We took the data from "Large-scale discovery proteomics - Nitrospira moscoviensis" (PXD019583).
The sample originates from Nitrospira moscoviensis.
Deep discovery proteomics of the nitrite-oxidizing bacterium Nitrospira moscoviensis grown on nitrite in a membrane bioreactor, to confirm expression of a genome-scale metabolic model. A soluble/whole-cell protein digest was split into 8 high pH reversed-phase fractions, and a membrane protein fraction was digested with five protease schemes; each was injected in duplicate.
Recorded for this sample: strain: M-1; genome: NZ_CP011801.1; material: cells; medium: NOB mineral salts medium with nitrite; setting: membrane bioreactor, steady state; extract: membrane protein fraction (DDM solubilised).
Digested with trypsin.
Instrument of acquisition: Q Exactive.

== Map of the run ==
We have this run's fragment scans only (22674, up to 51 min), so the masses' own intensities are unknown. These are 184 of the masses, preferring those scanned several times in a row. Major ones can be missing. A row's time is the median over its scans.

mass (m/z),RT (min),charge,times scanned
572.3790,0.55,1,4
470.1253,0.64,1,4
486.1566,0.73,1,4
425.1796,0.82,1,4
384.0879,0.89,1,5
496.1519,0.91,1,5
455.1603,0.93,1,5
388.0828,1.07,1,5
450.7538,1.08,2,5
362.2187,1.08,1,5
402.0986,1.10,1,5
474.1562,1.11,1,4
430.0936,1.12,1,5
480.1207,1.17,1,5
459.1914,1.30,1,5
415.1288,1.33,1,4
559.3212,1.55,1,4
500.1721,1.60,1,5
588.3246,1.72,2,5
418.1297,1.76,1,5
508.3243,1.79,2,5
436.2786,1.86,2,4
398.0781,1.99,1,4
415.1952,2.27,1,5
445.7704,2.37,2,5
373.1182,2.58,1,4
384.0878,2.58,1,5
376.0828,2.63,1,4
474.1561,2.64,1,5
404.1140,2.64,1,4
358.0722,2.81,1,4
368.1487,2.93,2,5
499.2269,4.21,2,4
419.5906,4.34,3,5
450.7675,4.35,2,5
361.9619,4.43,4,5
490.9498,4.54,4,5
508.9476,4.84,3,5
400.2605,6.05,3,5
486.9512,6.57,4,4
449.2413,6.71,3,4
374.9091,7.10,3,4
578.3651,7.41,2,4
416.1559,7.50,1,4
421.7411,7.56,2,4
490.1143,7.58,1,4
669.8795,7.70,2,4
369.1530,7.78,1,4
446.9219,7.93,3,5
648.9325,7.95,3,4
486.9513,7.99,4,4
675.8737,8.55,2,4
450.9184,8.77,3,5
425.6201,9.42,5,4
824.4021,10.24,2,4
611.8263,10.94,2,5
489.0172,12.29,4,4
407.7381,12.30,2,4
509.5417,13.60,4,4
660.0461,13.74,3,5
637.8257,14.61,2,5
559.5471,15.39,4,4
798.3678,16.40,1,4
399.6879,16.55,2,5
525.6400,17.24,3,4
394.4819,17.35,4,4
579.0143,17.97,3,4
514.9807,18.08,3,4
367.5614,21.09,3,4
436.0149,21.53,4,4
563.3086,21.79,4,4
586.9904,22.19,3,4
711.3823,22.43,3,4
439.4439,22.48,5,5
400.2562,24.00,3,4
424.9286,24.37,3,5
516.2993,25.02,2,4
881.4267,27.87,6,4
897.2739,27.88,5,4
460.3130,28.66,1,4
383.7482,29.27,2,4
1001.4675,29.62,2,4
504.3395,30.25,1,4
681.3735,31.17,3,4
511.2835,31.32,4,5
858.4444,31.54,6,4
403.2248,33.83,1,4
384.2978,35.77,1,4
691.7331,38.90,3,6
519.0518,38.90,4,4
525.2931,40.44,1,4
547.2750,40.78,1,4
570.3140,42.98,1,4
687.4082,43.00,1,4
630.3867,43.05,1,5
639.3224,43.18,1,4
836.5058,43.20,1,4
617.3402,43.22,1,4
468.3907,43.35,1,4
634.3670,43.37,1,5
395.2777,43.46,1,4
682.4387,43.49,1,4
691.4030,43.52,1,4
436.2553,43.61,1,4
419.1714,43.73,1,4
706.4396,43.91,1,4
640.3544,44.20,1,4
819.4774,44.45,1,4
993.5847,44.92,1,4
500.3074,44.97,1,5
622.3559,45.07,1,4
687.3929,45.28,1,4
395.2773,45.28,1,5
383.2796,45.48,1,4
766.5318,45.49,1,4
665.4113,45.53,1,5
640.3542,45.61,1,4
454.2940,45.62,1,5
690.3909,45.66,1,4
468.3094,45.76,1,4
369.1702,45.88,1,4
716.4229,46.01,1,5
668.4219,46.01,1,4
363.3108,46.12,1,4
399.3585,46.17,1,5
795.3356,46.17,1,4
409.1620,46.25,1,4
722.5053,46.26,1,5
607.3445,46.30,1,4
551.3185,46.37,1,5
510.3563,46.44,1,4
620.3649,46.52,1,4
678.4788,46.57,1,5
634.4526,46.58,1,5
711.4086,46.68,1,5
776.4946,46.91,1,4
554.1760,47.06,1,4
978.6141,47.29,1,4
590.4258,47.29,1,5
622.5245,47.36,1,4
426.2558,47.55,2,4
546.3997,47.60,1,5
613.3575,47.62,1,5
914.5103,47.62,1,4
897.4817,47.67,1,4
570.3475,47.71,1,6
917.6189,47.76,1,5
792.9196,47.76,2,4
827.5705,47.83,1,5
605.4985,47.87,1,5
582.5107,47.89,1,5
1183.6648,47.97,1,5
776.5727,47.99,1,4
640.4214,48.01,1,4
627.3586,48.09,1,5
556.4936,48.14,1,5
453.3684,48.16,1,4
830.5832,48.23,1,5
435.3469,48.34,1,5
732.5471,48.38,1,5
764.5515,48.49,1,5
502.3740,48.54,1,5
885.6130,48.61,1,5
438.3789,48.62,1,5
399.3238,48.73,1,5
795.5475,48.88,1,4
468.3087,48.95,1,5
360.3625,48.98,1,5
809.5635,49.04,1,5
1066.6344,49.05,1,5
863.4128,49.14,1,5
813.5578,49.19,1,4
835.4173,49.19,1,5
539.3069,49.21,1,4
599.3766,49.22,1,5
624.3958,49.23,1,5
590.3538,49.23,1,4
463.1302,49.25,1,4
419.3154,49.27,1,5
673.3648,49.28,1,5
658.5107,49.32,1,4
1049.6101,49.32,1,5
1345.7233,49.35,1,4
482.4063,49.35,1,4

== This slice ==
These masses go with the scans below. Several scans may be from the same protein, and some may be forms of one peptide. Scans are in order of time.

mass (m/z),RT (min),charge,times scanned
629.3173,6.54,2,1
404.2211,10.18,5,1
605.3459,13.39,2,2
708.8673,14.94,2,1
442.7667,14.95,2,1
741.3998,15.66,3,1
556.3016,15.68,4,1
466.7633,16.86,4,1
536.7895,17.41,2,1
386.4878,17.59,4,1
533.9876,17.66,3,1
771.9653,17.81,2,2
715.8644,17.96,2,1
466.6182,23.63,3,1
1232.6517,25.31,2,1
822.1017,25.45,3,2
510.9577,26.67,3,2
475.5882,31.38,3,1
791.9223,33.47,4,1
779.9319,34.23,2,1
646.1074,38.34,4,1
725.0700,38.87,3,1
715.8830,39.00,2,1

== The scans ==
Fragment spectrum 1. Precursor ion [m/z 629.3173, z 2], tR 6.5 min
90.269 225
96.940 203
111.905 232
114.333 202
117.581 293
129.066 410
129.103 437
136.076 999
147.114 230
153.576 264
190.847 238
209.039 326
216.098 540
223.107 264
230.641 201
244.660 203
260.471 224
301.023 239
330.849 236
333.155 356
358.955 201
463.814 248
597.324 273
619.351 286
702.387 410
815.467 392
Candidates:
* AGSYLM(+15.99)SRQTK - low, 55%
* another sequence or form - low, 45%
From: Squalene--hopene cyclase (shc, A0A0K2G895), if the peptide is right
Marked peaks: 136.076: immonium Y | 216.098: b3 | 129.103: y1-H2O | 129.066: b2 | 702.387: y6-CH4SO | 619.351: y5 | 147.114: y1

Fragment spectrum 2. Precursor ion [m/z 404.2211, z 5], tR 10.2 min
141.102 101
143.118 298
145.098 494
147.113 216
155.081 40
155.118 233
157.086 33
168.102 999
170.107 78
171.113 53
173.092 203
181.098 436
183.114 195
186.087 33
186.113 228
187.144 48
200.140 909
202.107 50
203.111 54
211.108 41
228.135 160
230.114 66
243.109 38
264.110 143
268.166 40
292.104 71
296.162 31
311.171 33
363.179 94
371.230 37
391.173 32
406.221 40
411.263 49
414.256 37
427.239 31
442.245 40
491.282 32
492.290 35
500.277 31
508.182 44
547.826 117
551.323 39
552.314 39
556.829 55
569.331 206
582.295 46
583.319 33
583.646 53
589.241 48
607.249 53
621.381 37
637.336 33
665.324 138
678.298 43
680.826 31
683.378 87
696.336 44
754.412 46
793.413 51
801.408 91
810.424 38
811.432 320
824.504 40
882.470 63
Candidates: none found

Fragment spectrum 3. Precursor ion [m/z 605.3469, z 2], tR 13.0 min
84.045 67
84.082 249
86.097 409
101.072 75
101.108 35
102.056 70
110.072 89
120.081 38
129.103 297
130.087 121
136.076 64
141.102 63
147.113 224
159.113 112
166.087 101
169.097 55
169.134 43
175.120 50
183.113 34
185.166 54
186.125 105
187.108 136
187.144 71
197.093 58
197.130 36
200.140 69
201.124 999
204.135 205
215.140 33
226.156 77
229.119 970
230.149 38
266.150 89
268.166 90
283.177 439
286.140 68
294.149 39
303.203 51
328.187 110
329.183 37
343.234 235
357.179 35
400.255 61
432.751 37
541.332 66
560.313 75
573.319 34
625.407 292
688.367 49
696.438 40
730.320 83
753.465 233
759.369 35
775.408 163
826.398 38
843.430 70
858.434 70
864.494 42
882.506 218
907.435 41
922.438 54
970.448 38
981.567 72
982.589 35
Candidates:
* DLVEGAPK(+57.02)PVK - low, 50%
* DLVEGAPKPVK(+57.02) - very low, 20%
* another sequence or form - very low, 30%
Localization is not certain.
From: Multifunctional fusion protein (rplJL, A0A0K2G9H7), if the peptide is right
Marked peaks under the best match: 201.124: a2 | 229.119: b2 | 283.177: int PK(+57.02) | 86.097: immonium L/I | 129.103: y1-H2O | 625.407: y5 | 84.082: immonium K-NH3 | 343.234: y3 | 753.465: y7 | 147.113: y1 | 882.506: y8 | 130.087: y1-NH3 | 328.187: b3 | 981.567: y9 | 102.056: immonium E | 286.140: int VEG | 84.045: immonium E-H2O | 141.102: int AP-CO | 169.097: int AP | 169.134: int PV-CO | 864.494: y8-H2O | 696.438: y6 | 432.751: y8-H2O 2+ | 197.130: int PV | 357.179: int VEGA | 101.108: immonium K

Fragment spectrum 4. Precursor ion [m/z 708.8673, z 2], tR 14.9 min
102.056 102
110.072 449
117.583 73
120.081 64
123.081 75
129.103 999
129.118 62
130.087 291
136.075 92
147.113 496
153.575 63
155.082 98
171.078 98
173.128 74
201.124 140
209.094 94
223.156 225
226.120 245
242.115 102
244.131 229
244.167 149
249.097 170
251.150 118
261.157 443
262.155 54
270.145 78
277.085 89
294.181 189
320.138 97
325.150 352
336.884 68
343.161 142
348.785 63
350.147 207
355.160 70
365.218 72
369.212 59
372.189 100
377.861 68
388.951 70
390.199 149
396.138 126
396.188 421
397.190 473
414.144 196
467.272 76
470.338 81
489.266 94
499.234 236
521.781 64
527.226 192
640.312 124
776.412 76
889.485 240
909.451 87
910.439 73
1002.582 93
Candidates:
* M(+15.99)EHIISVTVENK as its M+1 isotope - very high, 99%
From: Acetolactate synthase small subunit (ilvH, A0A0K2G8V2)
Marked peaks: 129.103: y1-H2O | 147.113: y1 | 110.072: immonium H | 261.157: y2 | 325.150: int VEN-H2O | 130.087: y1-NH3 | 889.485: y8 | 499.234: a4 | 244.131: y2-NH3 | 350.147: b3-CH4SO | 414.144: b3 | 527.226: b4 | 390.199: y3 | 343.161: int VEN | 396.138: b3-H2O | 640.312: b5 | 102.056: immonium E | 372.189: y3-H2O | 489.266: y4 | 1002.582: y9 | 277.085: b2 | 909.451: b8-H2O | 776.412: y7

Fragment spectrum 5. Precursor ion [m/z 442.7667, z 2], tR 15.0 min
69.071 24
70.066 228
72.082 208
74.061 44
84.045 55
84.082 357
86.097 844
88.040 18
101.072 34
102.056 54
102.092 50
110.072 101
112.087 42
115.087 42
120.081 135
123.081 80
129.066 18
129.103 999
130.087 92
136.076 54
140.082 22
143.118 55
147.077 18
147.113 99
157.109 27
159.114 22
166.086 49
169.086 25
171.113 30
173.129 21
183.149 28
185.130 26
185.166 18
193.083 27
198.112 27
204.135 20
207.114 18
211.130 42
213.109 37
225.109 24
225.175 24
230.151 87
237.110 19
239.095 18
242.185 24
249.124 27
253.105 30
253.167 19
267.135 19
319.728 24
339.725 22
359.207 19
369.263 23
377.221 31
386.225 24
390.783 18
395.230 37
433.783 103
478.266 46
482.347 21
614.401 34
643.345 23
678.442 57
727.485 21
Candidates:
* LKFTKTF - low, 50%
* another sequence or form - low, 50%
From: Uncharacterized protein (NITMOv2_1266, A0A0K2G9Z6), if the peptide is right
Marked peaks: 86.097: immonium L/I | 84.082: immonium K-NH3 | 120.081: immonium F | 166.086: y1 | 478.266: y4-H2O | 74.061: immonium T | 395.230: y3 | 377.221: y3-H2O | 249.124: y2-H2O | 242.185: b2 | 386.225: y6 2+ | 643.345: y5 | 267.135: y2

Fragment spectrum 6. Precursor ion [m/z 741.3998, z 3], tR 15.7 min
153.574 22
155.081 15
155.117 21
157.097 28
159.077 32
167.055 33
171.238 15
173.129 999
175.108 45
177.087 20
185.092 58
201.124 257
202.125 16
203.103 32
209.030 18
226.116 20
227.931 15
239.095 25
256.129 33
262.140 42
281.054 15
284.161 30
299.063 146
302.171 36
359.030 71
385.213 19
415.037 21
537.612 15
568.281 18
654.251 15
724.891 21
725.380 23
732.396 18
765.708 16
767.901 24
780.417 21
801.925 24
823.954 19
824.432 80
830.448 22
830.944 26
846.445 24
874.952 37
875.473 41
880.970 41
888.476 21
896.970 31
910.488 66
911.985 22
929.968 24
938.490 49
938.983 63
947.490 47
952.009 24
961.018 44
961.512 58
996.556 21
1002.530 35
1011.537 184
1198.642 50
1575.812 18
Candidates:
* TVTTATLSGVRPVDRYKDDK - high, 90%
From: Lipoprotein (NITMOv2_3178, A0A0K2GG27)
Marked peaks: 173.129: a2 | 201.124: b2 | 1011.537: y18 2+ | 824.432: y6 | 910.488: y16 2+ | 185.092: int TT-H2O | 961.512: y17 2+ iso1 | 175.108: int TT-CO | 961.018: y17 2+ | 262.140: y2 | 302.171: b3 | 1002.530: y18-H2O 2+ | 203.103: int TT | 284.161: b3-H2O | 157.097: int GV | 952.009: y17-H2O 2+ | 767.901: y13 2+ | 385.213: b4-H2O | 202.125: b2 iso1

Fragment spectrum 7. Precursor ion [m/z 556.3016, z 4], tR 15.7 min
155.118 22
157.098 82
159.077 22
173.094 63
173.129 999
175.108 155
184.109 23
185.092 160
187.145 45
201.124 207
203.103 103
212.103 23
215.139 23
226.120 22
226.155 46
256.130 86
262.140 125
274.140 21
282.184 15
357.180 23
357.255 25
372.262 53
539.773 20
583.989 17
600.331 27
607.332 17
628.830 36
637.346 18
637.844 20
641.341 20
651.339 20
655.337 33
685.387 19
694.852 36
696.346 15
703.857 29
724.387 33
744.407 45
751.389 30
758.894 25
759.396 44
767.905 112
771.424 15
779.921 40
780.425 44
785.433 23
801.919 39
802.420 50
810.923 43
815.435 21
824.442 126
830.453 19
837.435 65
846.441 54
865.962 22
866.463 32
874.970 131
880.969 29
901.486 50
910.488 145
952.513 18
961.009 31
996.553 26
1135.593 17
The same neutral mass as scan 6, at another charge and at about the same time. Recurring here: scan 6's b2, y2, y13 2+, y16 2+ and y17 2+.
Candidates:
* TVTTATLSGVRPVDRYKDDK - high, 90%
From: Lipoprotein (NITMOv2_3178, A0A0K2GG27)
Marked peaks: 173.129: a2 | 201.124: b2 | 185.092: int TT-H2O | 175.108: int TT-CO | 910.488: y16 2+ | 874.970: y15 2+ | 262.140: y2 | 767.905: y13 2+ | 203.103: int TT | 256.130: int TTA-H2O | 157.098: int GV | 173.094: int TA | 901.486: y16-H2O 2+ | 187.145: int TL-CO | 759.396: y13-NH3 2+ | 724.387: y12 2+ | 866.463: y15-NH3 2+ | 961.009: y17 2+ | 758.894: y13-H2O 2+ | 215.139: int TL | 865.962: y15-H2O 2+ | 815.435: y14-H2O 2+ | 274.140: int TTA | 607.332: y16 3+

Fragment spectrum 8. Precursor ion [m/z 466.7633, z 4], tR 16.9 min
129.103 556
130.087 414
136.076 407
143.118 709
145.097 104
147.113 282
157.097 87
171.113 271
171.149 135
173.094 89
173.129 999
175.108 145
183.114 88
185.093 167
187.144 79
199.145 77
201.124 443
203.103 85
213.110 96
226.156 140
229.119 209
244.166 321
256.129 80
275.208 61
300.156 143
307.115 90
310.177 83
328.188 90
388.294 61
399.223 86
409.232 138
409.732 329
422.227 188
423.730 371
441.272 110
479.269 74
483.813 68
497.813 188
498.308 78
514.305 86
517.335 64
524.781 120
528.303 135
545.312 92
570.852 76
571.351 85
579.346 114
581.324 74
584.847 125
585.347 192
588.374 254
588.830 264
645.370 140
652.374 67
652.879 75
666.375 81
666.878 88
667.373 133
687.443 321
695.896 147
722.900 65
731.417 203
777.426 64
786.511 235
Relative to scan 7, the neutral mass is about 358.15 Da lighter. The peaks in common include that scan's b2. Shifted by that mass, divided by the ion's charge: that scan's y12 2+ to 545.312 (y9 2+ here), y13 2+ to 588.830 (y10 2+ here), y15 2+ to 695.896 (y12 2+ here), y16 2+ to 731.417 (y13 2+ here).
Candidates:
* TVTTATLSGVRPVDRYK - very high, 99%
From: Lipoprotein (NITMOv2_3178, A0A0K2GG27)
Marked peaks: 173.129: a2 | 129.103: y1-H2O | 201.124: b2 | 130.087: y1-NH3 | 136.076: immonium Y | 147.113: y1 | 588.830: y10 2+ | 731.417: y13 2+ | 695.896: y12 2+ | 645.370: y11 2+ | 545.312: y9 2+ | 183.114: b2-H2O | 310.177: y2 | 722.900: y13-NH3 2+ | 777.426: y6

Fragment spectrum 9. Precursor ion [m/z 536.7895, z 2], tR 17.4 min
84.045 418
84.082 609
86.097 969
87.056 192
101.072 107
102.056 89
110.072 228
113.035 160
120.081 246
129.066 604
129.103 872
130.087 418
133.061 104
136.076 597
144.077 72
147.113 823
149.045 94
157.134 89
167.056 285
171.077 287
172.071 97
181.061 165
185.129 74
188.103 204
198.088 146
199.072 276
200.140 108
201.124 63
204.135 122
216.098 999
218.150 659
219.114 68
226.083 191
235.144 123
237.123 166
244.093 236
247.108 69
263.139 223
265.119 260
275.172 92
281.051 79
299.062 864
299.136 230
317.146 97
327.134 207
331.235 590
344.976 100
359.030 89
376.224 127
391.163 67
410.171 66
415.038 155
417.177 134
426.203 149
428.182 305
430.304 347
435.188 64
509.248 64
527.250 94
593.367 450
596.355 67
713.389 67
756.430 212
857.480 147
Candidates:
* TNTYYVLAK - very high, 99%
From: Lipoprotein (NITMOv2_3178, A0A0K2GG27)
Marked peaks: 216.098: b2 | 86.097: immonium L/I | 129.103: y1-H2O | 147.113: y1 | 218.150: y2 | 84.082: immonium K-NH3 | 136.076: immonium Y | 331.235: y3 | 593.367: y5 | 130.087: y1-NH3 | 430.304: y4 | 428.182: int TYY | 199.072: b2-NH3 | 265.119: int TY | 299.136: b3-H2O | 263.139: int YV | 756.430: y6 | 327.134: int YY | 188.103: a2 | 87.056: immonium N | 237.123: int TY-CO | 426.203: int YYV | 857.480: y7 | 198.088: b2-H2O | 376.224: int YVL | 235.144: int YV-CO | 200.140: y2-H2O | 317.146: b3 | 527.250: int TYYV | 157.134: int LA-CO | 185.129: int LA | 247.108: int TY-H2O | 410.171: int TYY-H2O | 201.124: y2-NH3

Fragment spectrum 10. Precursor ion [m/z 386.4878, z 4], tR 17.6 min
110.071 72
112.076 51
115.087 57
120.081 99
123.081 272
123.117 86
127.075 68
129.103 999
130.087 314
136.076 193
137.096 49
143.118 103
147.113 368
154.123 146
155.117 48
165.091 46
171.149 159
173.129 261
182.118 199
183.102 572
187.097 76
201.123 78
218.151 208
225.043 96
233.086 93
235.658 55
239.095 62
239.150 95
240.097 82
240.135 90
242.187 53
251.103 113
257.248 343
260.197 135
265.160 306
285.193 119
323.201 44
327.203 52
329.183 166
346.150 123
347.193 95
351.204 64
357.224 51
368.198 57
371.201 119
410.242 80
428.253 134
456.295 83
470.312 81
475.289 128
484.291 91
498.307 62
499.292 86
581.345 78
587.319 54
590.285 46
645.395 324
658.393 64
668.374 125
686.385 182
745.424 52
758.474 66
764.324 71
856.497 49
Candidates:
* VVRELTSLGLKEAK - very high, 99%
From: Multifunctional fusion protein (rplJL, A0A0K2G9H7)
Marked peaks: 129.103: y1-H2O | 147.113: y1 | 645.395: y6 | 130.087: y1-NH3 | 218.151: y2 | 329.183: y3-H2O | 171.149: a2 | 428.253: int GLKE | 475.289: y4 | 347.193: y3 | 484.291: b4 | 456.295: a4 | 201.123: y2-NH3 | 758.474: y7 | 498.307: int VREL | 323.201: y6 2+

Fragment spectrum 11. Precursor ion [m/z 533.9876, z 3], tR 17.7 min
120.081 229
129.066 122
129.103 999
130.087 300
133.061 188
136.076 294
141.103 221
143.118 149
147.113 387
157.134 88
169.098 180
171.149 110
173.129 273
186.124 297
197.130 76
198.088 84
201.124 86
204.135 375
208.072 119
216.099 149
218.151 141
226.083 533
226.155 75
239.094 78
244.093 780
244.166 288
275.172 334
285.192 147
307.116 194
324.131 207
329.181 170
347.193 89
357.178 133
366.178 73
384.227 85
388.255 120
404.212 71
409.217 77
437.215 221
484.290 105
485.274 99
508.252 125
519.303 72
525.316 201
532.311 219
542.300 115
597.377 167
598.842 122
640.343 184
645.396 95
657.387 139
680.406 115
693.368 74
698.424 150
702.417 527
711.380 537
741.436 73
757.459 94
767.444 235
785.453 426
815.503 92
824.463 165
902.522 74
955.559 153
Against scan 10, the neutral mass is about 57.02 Da heavier. Shared peaks include that scan's b4, y1, y2 and y3. Moved by the same mass: that scan's y4 to 532.311, y6 to 702.417, y7 to 815.503.
Candidates:
* VVRELTSLGLK(+57.02)EAK - moderate, 70%
* another sequence or form - very low, 30%
From: Multifunctional fusion protein (rplJL, A0A0K2G9H7), if the peptide is right
Marked peaks: 129.103: y1-H2O | 702.417: y6 | 785.453: b7 | 147.113: y1 | 130.087: y1-NH3 | 767.444: b7-H2O | 532.311: y4 | 329.181: y3-H2O | 597.377: b5 | 955.559: b9 | 698.424: b6 | 218.151: y2 | 680.406: b6-H2O | 171.149: a2 | 484.290: b4 | 485.274: int GLK(+57.02)E | 645.396: y5 | 757.459: a7 | 815.503: y7 | 347.193: y3 | 201.124: y2-NH3 | 384.227: b7-H2O 2+

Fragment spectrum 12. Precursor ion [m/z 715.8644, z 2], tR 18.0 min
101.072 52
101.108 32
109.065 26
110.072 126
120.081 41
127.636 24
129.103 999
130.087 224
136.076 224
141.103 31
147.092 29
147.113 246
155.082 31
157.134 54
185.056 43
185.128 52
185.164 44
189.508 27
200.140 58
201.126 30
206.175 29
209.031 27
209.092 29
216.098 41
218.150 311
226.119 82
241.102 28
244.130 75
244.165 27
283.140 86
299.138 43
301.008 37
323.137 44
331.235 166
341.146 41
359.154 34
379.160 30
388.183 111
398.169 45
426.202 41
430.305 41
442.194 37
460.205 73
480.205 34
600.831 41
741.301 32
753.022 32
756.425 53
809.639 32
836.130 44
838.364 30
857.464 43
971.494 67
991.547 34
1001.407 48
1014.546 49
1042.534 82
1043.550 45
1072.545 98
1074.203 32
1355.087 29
Compared with scan 9, this peptide measures about 358.15 Da heavier. Shared peaks include that scan's y1, y2, y3, y4, y6 and y7.
Candidates:
* DDKTNTYYVLAK - very high, 99%
From: Lipoprotein (NITMOv2_3178, A0A0K2GG27)
Marked peaks: 129.103: y1-H2O | 218.150: y2 | 147.113: y1 | 136.076: immonium Y | 130.087: y1-NH3 | 331.235: y3 | 460.205: b4 | 200.140: y2-H2O | 756.425: y6 | 1001.407: b8 | 857.464: y7 | 426.202: int YYV | 600.831: y10 2+ | 430.305: y4 | 341.146: b3-H2O | 442.194: b4-H2O | 359.154: b3 | 101.108: immonium K | 838.364: b7 | 201.126: y2-NH3 | 379.160: int NTY

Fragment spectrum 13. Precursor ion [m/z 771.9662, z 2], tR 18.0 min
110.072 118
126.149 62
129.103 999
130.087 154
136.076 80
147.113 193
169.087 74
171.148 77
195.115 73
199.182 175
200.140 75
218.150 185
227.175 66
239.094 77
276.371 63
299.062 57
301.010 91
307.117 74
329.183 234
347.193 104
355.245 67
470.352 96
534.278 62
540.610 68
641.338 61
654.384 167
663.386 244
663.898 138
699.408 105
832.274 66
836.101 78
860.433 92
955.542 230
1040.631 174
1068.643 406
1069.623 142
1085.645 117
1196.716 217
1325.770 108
The same neutral mass as scan 10, at another charge and at about the same time. Shared peaks include scan 10's y1, y2 and y3.
Candidates:
* VVRELTSLGLKEAK - high, 90%
From: Multifunctional fusion protein (rplJL, A0A0K2G9H7)
Marked peaks: 129.103: y1-H2O | 1068.643: b10 | 663.386: b12 2+ | 329.183: y3-H2O | 955.542: b9 | 1196.716: b11 | 147.113: y1 | 218.150: y2 | 654.384: b12-H2O 2+ | 130.087: y1-NH3 | 663.898: y12-H2O 2+ | 1325.770: b12 | 347.193: y3 | 171.148: a2 | 200.140: y2-H2O | 355.245: b3

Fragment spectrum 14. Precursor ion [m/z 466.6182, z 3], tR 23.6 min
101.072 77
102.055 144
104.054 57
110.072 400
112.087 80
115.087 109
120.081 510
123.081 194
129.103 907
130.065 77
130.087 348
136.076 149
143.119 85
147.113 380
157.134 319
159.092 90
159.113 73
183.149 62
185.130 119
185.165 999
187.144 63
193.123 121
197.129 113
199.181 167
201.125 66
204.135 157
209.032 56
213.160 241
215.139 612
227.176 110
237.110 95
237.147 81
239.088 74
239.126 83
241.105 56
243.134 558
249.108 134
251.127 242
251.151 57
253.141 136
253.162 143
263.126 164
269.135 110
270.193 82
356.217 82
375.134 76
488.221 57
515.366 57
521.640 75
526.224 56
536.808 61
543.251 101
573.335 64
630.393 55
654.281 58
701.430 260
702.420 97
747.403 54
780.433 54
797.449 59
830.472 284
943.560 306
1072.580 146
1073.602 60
Candidates:
* VILELEGERLVK - very high, 99%
From: NADH-quinone oxidoreductase subunit D (nuoD, A0A0K2G6W7)
Marked peaks: 185.165: a2 | 129.103: y1-H2O | 147.113: y1 | 130.087: y1-NH3 | 943.560: y8 | 830.472: y7 | 701.430: y6 | 213.160: b2 | 102.055: immonium E | 356.217: int ILE | 112.087: immonium R-NH3 | 536.808: y9 2+ | 515.366: y4

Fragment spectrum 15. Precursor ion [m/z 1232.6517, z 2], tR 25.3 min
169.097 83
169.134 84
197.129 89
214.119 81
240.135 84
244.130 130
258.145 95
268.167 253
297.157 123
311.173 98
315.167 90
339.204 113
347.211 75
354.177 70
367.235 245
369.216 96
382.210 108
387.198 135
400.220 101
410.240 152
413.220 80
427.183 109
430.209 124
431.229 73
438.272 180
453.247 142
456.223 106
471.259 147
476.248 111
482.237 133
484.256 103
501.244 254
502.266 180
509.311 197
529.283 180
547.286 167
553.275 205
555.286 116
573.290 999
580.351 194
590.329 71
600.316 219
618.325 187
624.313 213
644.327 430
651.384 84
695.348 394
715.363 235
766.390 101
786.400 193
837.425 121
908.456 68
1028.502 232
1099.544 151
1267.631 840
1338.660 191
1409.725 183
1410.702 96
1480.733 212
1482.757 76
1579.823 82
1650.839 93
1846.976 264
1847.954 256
Candidates:
* FGVTAAAPVAVAAAPAAGGGAAAAPAEEK - very high, 99%
From: Multifunctional fusion protein (rplJL, A0A0K2G9H7)
Marked peaks: 573.290: y5 | 1267.631: y15 | 644.327: y6 | 1846.976: y22 | 268.167: int APV | 367.235: int PVAV | 715.363: b8 | 1028.502: y12 | 600.316: b7-H2O | 1480.733: y18 | 509.311: int PVAVAA | 786.400: y8 | 1338.660: y16 | 618.325: b7 | 1409.725: y17 | 529.283: b6-H2O | 438.272: int PVAVA | 547.286: b6 | 1099.544: y13 | 387.198: b4-H2O | 244.130: int TAA | 297.157: int PAAG | 555.286: y5-H2O | 339.204: int AAPV | 476.248: b5 | 427.183: int PAEE | 311.173: int AAAP | 258.145: y2-H2O | 1650.839: y20 | 315.167: int TAAA | 197.129: int PV | 240.135: int AAP | 169.134: int PV-CO | 169.097: int AP | 1579.823: y19 | 214.119: int AAA | 590.329: a7 | 354.177: int PAAGG

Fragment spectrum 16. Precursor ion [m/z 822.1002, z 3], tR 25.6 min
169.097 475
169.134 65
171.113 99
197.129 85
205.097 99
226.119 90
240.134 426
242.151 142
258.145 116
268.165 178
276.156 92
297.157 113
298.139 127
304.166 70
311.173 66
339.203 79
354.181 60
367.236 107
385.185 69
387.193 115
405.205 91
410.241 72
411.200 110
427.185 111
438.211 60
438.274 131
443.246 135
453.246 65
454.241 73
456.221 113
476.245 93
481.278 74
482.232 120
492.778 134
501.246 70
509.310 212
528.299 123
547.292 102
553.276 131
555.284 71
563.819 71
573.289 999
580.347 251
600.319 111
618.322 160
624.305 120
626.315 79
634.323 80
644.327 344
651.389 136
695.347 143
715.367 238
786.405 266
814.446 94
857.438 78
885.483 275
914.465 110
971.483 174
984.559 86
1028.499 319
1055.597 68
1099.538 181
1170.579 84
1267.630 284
The same neutral mass as scan 15, in a different charge state and at about the same time. Shared peaks include scan 15's b6, b7, y5, y6, y8, y12, y13 and y15.
Candidates:
* FGVTAAAPVAVAAAPAAGGGAAAAPAEEK - very high, 99%
From: Multifunctional fusion protein (rplJL, A0A0K2G9H7)
Marked peaks: 573.289: y5 | 169.097: int AP | 240.134: int AAP | 644.327: y6 | 1028.499: y12 | 1267.630: y15 | 885.483: b10 | 786.405: y8 | 509.310: int PVAVAA | 1099.538: y13 | 268.165: int APV | 971.483: y11 | 618.322: b7 | 242.151: int AVA | 438.274: int PVAVA | 298.139: int PAE | 258.145: y2-H2O | 387.193: y3-H2O | 297.157: int PAAG | 427.185: int PAEE | 600.319: b7-H2O | 914.465: y10 | 411.200: int PAAGGG | 367.236: int PVAV | 547.292: b6 | 205.097: b2 | 171.113: int VA | 814.446: b9 | 476.245: b5 | 276.156: y2 | 405.205: y3 | 984.559: b11 | 197.129: int PV | 1170.579: y14 | 634.323: y15 2+ | 339.203: int AAPV | 626.315: y6-H2O | 857.438: y9 | 555.284: y5-H2O | 304.166: b3 | 385.185: y8-NH3 2+ | 1055.597: b12 | 311.173: int AAAP | 169.134: int PV-CO | 354.181: int PAAGG

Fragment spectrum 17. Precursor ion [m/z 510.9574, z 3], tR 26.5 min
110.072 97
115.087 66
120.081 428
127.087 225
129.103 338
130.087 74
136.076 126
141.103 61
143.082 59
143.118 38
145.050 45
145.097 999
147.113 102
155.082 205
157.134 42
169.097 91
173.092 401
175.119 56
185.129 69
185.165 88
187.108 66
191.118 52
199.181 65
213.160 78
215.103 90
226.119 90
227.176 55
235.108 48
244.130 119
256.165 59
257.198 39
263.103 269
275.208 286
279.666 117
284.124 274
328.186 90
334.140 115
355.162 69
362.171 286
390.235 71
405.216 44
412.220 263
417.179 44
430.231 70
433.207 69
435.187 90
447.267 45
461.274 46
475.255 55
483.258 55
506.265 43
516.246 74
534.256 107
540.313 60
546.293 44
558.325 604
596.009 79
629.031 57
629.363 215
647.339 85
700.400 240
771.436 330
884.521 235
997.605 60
Candidates:
* TAFDVILAAAPADKK - very high, 99%
From: Multifunctional fusion protein (rplJL, A0A0K2G9H7)
Marked peaks: 145.097: a2 | 558.325: y5 | 120.081: immonium F | 173.092: b2 | 129.103: y1-H2O | 771.436: y8 | 362.171: int FDV | 275.208: y2 | 284.124: int PAD | 263.103: int FD | 412.220: int PADK | 700.400: y7 | 884.521: y9 | 629.363: y6 | 155.082: b2-H2O | 244.130: int DK | 279.666: y5 2+ | 334.140: int AFD | 534.256: b5 | 147.113: y1 | 169.097: int AP | 328.186: int DVI | 435.187: b4 | 215.103: int DV | 185.165: int VI-CO | 647.339: b6 | 213.160: int VI | 516.246: b5-H2O | 130.087: y1-NH3 | 390.235: y3 | 355.162: int APAD | 185.129: int LA | 433.207: int AFDV | 115.087: int AA-CO | 187.108: y3-NH3 2+ | 199.181: int IL-CO | 141.103: int AP-CO | 540.313: y5-H2O | 997.605: y10 | 143.082: int AA | 256.165: int LAA | 475.255: int FDVI | 227.176: int IL | 235.108: int FD-CO | 461.274: y4 | 417.179: b4-H2O | 506.265: a5 | 157.134: int LA-CO | 257.198: y2-H2O

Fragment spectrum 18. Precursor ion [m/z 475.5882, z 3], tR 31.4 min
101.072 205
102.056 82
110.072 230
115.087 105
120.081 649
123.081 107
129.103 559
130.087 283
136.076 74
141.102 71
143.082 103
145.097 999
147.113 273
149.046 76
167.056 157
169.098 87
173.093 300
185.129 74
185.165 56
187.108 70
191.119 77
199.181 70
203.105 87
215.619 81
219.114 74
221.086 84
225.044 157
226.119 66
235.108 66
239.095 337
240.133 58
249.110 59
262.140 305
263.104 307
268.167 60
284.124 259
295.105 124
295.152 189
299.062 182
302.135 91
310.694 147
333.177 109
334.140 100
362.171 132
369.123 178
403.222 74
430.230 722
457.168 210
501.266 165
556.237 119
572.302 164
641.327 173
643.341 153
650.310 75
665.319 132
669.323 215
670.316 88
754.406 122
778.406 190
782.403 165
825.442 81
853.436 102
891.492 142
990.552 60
Candidates:
* TAFDVILAAAPADK, carrying a sodium ion in place of a proton (+21.982 Da) at an undetermined site - high, 90%
From: Multifunctional fusion protein (rplJL, A0A0K2G9H7)
Marked peaks: 145.097: a2 | 430.230: y4 | 120.081: immonium F | 129.103: y1-H2O | 262.140: y2 | 173.093: b2 | 130.087: y1-NH3 | 147.113: y1 | 284.124: int PAD | 669.323: b6 | 457.168: b4 | 641.327: a6 | 501.266: y5 | 782.403: b7 | 572.302: y6 | 643.341: y7 | 754.406: a7 | 556.237: b5 | 333.177: y3 | 115.087: int AA-CO | 143.082: int AA | 853.436: b8 | 169.098: int AP | 215.619: y4 2+ | 825.442: a8 | 191.119: int AF-CO | 219.114: int AF | 185.129: int LA | 141.102: int AP-CO | 240.133: int AAP

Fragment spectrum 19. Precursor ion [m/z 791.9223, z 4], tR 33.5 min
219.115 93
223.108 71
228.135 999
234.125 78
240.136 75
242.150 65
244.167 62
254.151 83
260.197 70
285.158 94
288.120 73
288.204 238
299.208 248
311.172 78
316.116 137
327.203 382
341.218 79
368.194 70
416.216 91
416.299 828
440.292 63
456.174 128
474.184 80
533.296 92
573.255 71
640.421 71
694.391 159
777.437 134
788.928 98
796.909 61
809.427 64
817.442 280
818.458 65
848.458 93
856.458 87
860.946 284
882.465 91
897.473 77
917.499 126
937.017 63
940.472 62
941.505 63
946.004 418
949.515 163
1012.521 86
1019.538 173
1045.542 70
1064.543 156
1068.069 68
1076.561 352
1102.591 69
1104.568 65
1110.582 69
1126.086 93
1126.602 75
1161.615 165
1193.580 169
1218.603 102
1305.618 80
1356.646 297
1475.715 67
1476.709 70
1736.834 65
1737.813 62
Candidates:
* GVAVISAEDAVNFGLSGPTLRGSGVDYDLRK as its M+1 isotope - very high, 99%
From: NADH-quinone oxidoreductase subunit D (nuoD, A0A0K2G6W7)
Marked peaks: 228.135: b3 | 416.299: y3 | 946.004: y18 2+ | 327.203: b4 | 1076.561: y20 2+ | 860.946: y16 2+ | 817.442: y15 2+ | 299.208: a4 | 1019.538: y19 2+ | 1161.615: y22 2+ | 694.391: y5 | 316.116: int AED | 917.499: y17 2+ | 788.928: y14 2+ | 285.158: int AVN | 1126.086: y21 2+ | 1012.521: b11 | 288.120: int SAE | 809.427: y6 | 937.017: y18-H2O 2+ | 440.292: b5

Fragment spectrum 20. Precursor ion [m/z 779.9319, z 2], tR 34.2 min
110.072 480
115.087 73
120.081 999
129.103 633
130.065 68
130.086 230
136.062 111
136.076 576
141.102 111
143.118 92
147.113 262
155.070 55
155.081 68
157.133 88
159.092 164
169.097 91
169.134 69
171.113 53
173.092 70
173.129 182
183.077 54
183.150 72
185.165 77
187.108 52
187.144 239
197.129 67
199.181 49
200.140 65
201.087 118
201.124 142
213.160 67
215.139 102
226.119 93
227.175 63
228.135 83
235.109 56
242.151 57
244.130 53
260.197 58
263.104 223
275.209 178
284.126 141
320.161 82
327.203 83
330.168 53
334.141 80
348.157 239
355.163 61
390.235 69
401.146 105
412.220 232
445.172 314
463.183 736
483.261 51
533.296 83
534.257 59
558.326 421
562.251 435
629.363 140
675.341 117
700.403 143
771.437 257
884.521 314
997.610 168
Compared with scan 17, this peptide measures about 28.00 Da heavier. Shared peaks include that scan's y2, y3, y5, y6, y7, y8, y9 and y10. Shifted by that mass: scan 17's b2 to 201.087, b4 to 463.183, b5 to 562.251, b6 to 675.341.
Candidates:
* (+27.99)-TAFDVILAAAPADKK - high, 90%
From: Multifunctional fusion protein (rplJL, A0A0K2G9H7)
Marked peaks: 120.081: immonium F | 463.183: b4 | 129.103: y1-H2O | 562.251: b5 | 558.326: y5 | 884.521: y9 | 445.172: b4-H2O | 147.113: y1 | 771.437: y8 | 348.157: b3 | 412.220: int PADK | 130.086: y1-NH3 | 263.104: int FD | 275.209: y2 | 997.610: y10 | 700.403: y7 | 284.126: int PAD | 629.363: y6 | 201.087: b2 | 675.341: b6 | 141.102: int AP-CO | 169.097: int AP | 327.203: int LAAA | 320.161: a3 | 334.141: int AFD | 185.165: int VI-CO | 173.092: a2 | 390.235: y3 | 213.160: int VI | 227.175: int IL | 355.163: int APAD | 534.257: a5 | 235.109: int FD-CO | 183.077: b2-H2O | 244.130: int DK | 199.181: int IL-CO

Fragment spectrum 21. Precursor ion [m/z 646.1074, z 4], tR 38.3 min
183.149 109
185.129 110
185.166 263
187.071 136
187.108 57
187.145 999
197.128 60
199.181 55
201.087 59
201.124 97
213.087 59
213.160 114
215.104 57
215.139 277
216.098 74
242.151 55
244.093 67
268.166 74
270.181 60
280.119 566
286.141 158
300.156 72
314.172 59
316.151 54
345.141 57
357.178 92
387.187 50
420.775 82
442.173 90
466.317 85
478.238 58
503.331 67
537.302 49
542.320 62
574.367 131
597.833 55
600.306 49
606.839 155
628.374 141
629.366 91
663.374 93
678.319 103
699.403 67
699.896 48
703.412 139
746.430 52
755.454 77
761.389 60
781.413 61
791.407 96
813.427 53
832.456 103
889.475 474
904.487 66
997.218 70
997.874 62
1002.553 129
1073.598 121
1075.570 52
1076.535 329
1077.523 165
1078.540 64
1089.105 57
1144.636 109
Candidates:
* DLATLKQFYEGAVAALEARVSATR as its M+1 isotope - moderate, 65%
* another sequence or form - very low, 35%
From: DUF3209 domain-containing protein (NITMOv2_1591, A0A0K2GAP3), if the peptide is right
Marked peaks: 889.475: y8 | 1002.553: y9 | 1073.598: y10 | 1144.636: y11 | 201.124: a2 | 300.156: b3 | 537.302: y10 2+

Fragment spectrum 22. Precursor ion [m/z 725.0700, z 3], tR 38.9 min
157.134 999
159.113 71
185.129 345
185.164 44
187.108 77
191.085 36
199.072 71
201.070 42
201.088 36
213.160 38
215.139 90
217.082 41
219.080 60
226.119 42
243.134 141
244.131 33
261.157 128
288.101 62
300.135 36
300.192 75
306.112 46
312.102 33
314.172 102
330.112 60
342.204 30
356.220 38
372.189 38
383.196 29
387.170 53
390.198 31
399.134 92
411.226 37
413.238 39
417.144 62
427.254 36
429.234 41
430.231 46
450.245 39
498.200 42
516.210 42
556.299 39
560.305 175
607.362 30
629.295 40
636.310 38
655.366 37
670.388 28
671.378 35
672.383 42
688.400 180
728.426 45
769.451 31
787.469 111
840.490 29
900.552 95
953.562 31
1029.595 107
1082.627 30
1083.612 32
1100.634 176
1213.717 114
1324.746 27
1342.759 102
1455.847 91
Candidates:
* AIESMSVLELAELVKGLENK - very high, 99%
From: Multifunctional fusion protein (rplJL, A0A0K2G9H7)
Marked peaks: 157.134: a2 | 185.129: b2 | 688.400: y6 | 1100.634: y10 | 560.305: y5 | 243.134: int IE | 261.157: y2 | 1213.717: y11 | 787.469: y7 | 1029.595: y9 | 1342.759: y12 | 314.172: b3 | 900.552: y8 | 1455.847: y13 | 215.139: int IE-CO | 187.108: int SV | 300.192: int SVL | 159.113: int SV-CO | 199.072: int ES-H2O | 288.101: int SMS-H2O | 219.080: int SM | 306.112: int SMS | 728.426: y13 2+ | 185.164: int VL-CO | 201.070: int SM-H2O | 217.082: int ES | 429.234: int SVLE | 413.238: int AELV | 372.189: y3-H2O | 213.160: int VL | 356.220: int LEL | 191.085: int SM-CO | 427.254: int LELA | 201.088: int AE | 671.378: y6-NH3 | 244.131: y2-NH3 | 1083.612: y10-NH3 | 769.451: y7-H2O | 390.198: y3 | 1082.627: y10-H2O | 342.204: int VLE | 607.362: y11 2+ | 383.196: b4-H2O | 670.388: y6-H2O | 1324.746: y12-H2O

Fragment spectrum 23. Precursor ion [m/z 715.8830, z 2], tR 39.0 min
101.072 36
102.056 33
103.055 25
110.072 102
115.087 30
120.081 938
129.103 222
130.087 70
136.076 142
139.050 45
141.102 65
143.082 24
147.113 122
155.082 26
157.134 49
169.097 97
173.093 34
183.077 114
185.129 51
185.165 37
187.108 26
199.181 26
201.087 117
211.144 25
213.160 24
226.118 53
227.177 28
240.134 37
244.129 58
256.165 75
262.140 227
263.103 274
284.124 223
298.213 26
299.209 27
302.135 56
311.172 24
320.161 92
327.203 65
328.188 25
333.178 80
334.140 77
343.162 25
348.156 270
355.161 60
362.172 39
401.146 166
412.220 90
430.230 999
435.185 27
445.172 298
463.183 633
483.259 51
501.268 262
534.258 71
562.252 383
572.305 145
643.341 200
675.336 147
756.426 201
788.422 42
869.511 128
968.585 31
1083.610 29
Relative to scan 20, this peptide measures about 128.10 Da lighter. Recurring here: scan 20's b2, b3, b4, b5, b6 and y1. Shifted by that mass: scan 20's y3 to 262.140 (y2 here), y5 to 430.230 (y4 here), y6 to 501.268 (y5 here), y7 to 572.305 (y6 here), y8 to 643.341 (y7 here).
Candidates:
* (+27.99)-TAFDVILAAAPADK - high, 90%
From: Multifunctional fusion protein (rplJL, A0A0K2G9H7)
Marked peaks: 430.230: y4 | 120.081: immonium F | 463.183: b4 | 562.252: b5 | 445.172: b4-H2O | 263.103: int FD | 348.156: b3 | 501.268: y5 | 262.140: y2 | 284.124: int PAD | 129.103: y1-H2O | 756.426: y8 | 643.341: y7 | 675.336: b6 | 572.305: y6 | 869.511: y9 | 147.113: y1 | 201.087: b2 | 183.077: b2-H2O | 169.097: int AP | 320.161: a3 | 412.220: y4-H2O | 333.178: y3 | 334.140: int AFD | 256.165: int LAA | 534.258: a5 | 130.087: y1-NH3 | 327.203: int LAAA | 141.102: int AP-CO | 355.161: int APAD | 244.129: y2-H2O | 185.129: int LA | 483.259: y5-H2O | 157.134: int LA-CO | 788.422: b7 | 362.172: int FDV | 185.165: int VI-CO | 240.134: int AAP | 173.093: a2 | 102.056: a1 | 968.585: y10 | 115.087: int AA-CO | 1083.610: y11 | 227.177: int IL | 435.185: a4 | 199.181: int IL-CO | 298.213: int ILA | 328.188: int DVI | 311.172: int AAAP | 213.160: int VI | 143.082: int AA

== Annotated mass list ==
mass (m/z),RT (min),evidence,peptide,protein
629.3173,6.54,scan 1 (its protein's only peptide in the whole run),AGSYLM(+15.99)SRQTK (uncertain),"shc, if the peptide is right (rests on one peptide)"
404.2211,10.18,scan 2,no label,-
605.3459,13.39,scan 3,DLVEGAPK(+57.02)PVK (uncertain),"rplJL, if the peptide is right"
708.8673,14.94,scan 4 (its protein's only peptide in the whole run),M(+15.99)EHIISVTVENK as its M+1 isotope,ilvH (rests on one peptide)
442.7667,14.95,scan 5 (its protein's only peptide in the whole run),LKFTKTF (only a guess),"Uncharacterized protein (A0A0K2G9Z6), if the peptide is right (rests on one peptide)"
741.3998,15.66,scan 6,TVTTATLSGVRPVDRYKDDK,Lipoprotein (A0A0K2GG27)
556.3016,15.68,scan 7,TVTTATLSGVRPVDRYKDDK,Lipoprotein (A0A0K2GG27)
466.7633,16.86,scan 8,TVTTATLSGVRPVDRYK,Lipoprotein (A0A0K2GG27)
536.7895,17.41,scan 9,TNTYYVLAK,Lipoprotein (A0A0K2GG27)
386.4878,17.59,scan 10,VVRELTSLGLKEAK,rplJL
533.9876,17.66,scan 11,VVRELTSLGLK(+57.02)EAK (uncertain),"rplJL, if the peptide is right"
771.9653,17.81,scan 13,VVRELTSLGLKEAK,rplJL
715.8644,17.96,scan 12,DDKTNTYYVLAK,Lipoprotein (A0A0K2GG27)
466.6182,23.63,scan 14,VILELEGERLVK,nuoD
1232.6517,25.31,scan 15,FGVTAAAPVAVAAAPAAGGGAAAAPAEEK,rplJL
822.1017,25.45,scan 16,FGVTAAAPVAVAAAPAAGGGAAAAPAEEK,rplJL
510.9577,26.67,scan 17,TAFDVILAAAPADKK,rplJL
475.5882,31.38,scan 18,TAFDVILAAAPADK + a sodium ion in place of a proton (+21.982 Da) (site open),rplJL
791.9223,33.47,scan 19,GVAVISAEDAVNFGLSGPTLRGSGVDYDLRK as its M+1 isotope,nuoD
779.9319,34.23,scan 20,(+27.99)-TAFDVILAAAPADKK,rplJL
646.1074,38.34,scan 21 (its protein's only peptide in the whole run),DLATLKQFYEGAVAALEARVSATR as its M+1 isotope (uncertain),"DUF3209 domain-containing protein (A0A0K2GAP3), if the peptide is right (rests on one peptide)"
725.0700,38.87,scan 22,AIESMSVLELAELVKGLENK,rplJL
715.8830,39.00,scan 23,(+27.99)-TAFDVILAAAPADK,rplJL

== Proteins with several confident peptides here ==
- Scans 6, 7, 8, 9 and 12: 4 peptides of Lipoprotein (NITMOv2_3178, A0A0K2GG27). These scans cover residues 115-143 of its 188 residues.
- Scans 10, 13, 15, 16, 17, 18, 20, 22 and 23: 5 peptides of Multifunctional fusion protein (rplJL, A0A0K2G9H7). These scans cover residues 194-257 and 263-276 of its 312 residues. Scans 3 and 11 may belong here too.
- Scans 14 and 19: 2 peptides of NADH-quinone oxidoreductase subunit D (nuoD, A0A0K2G6W7). These scans cover residues 48-59 and 225-255 of its 414 residues.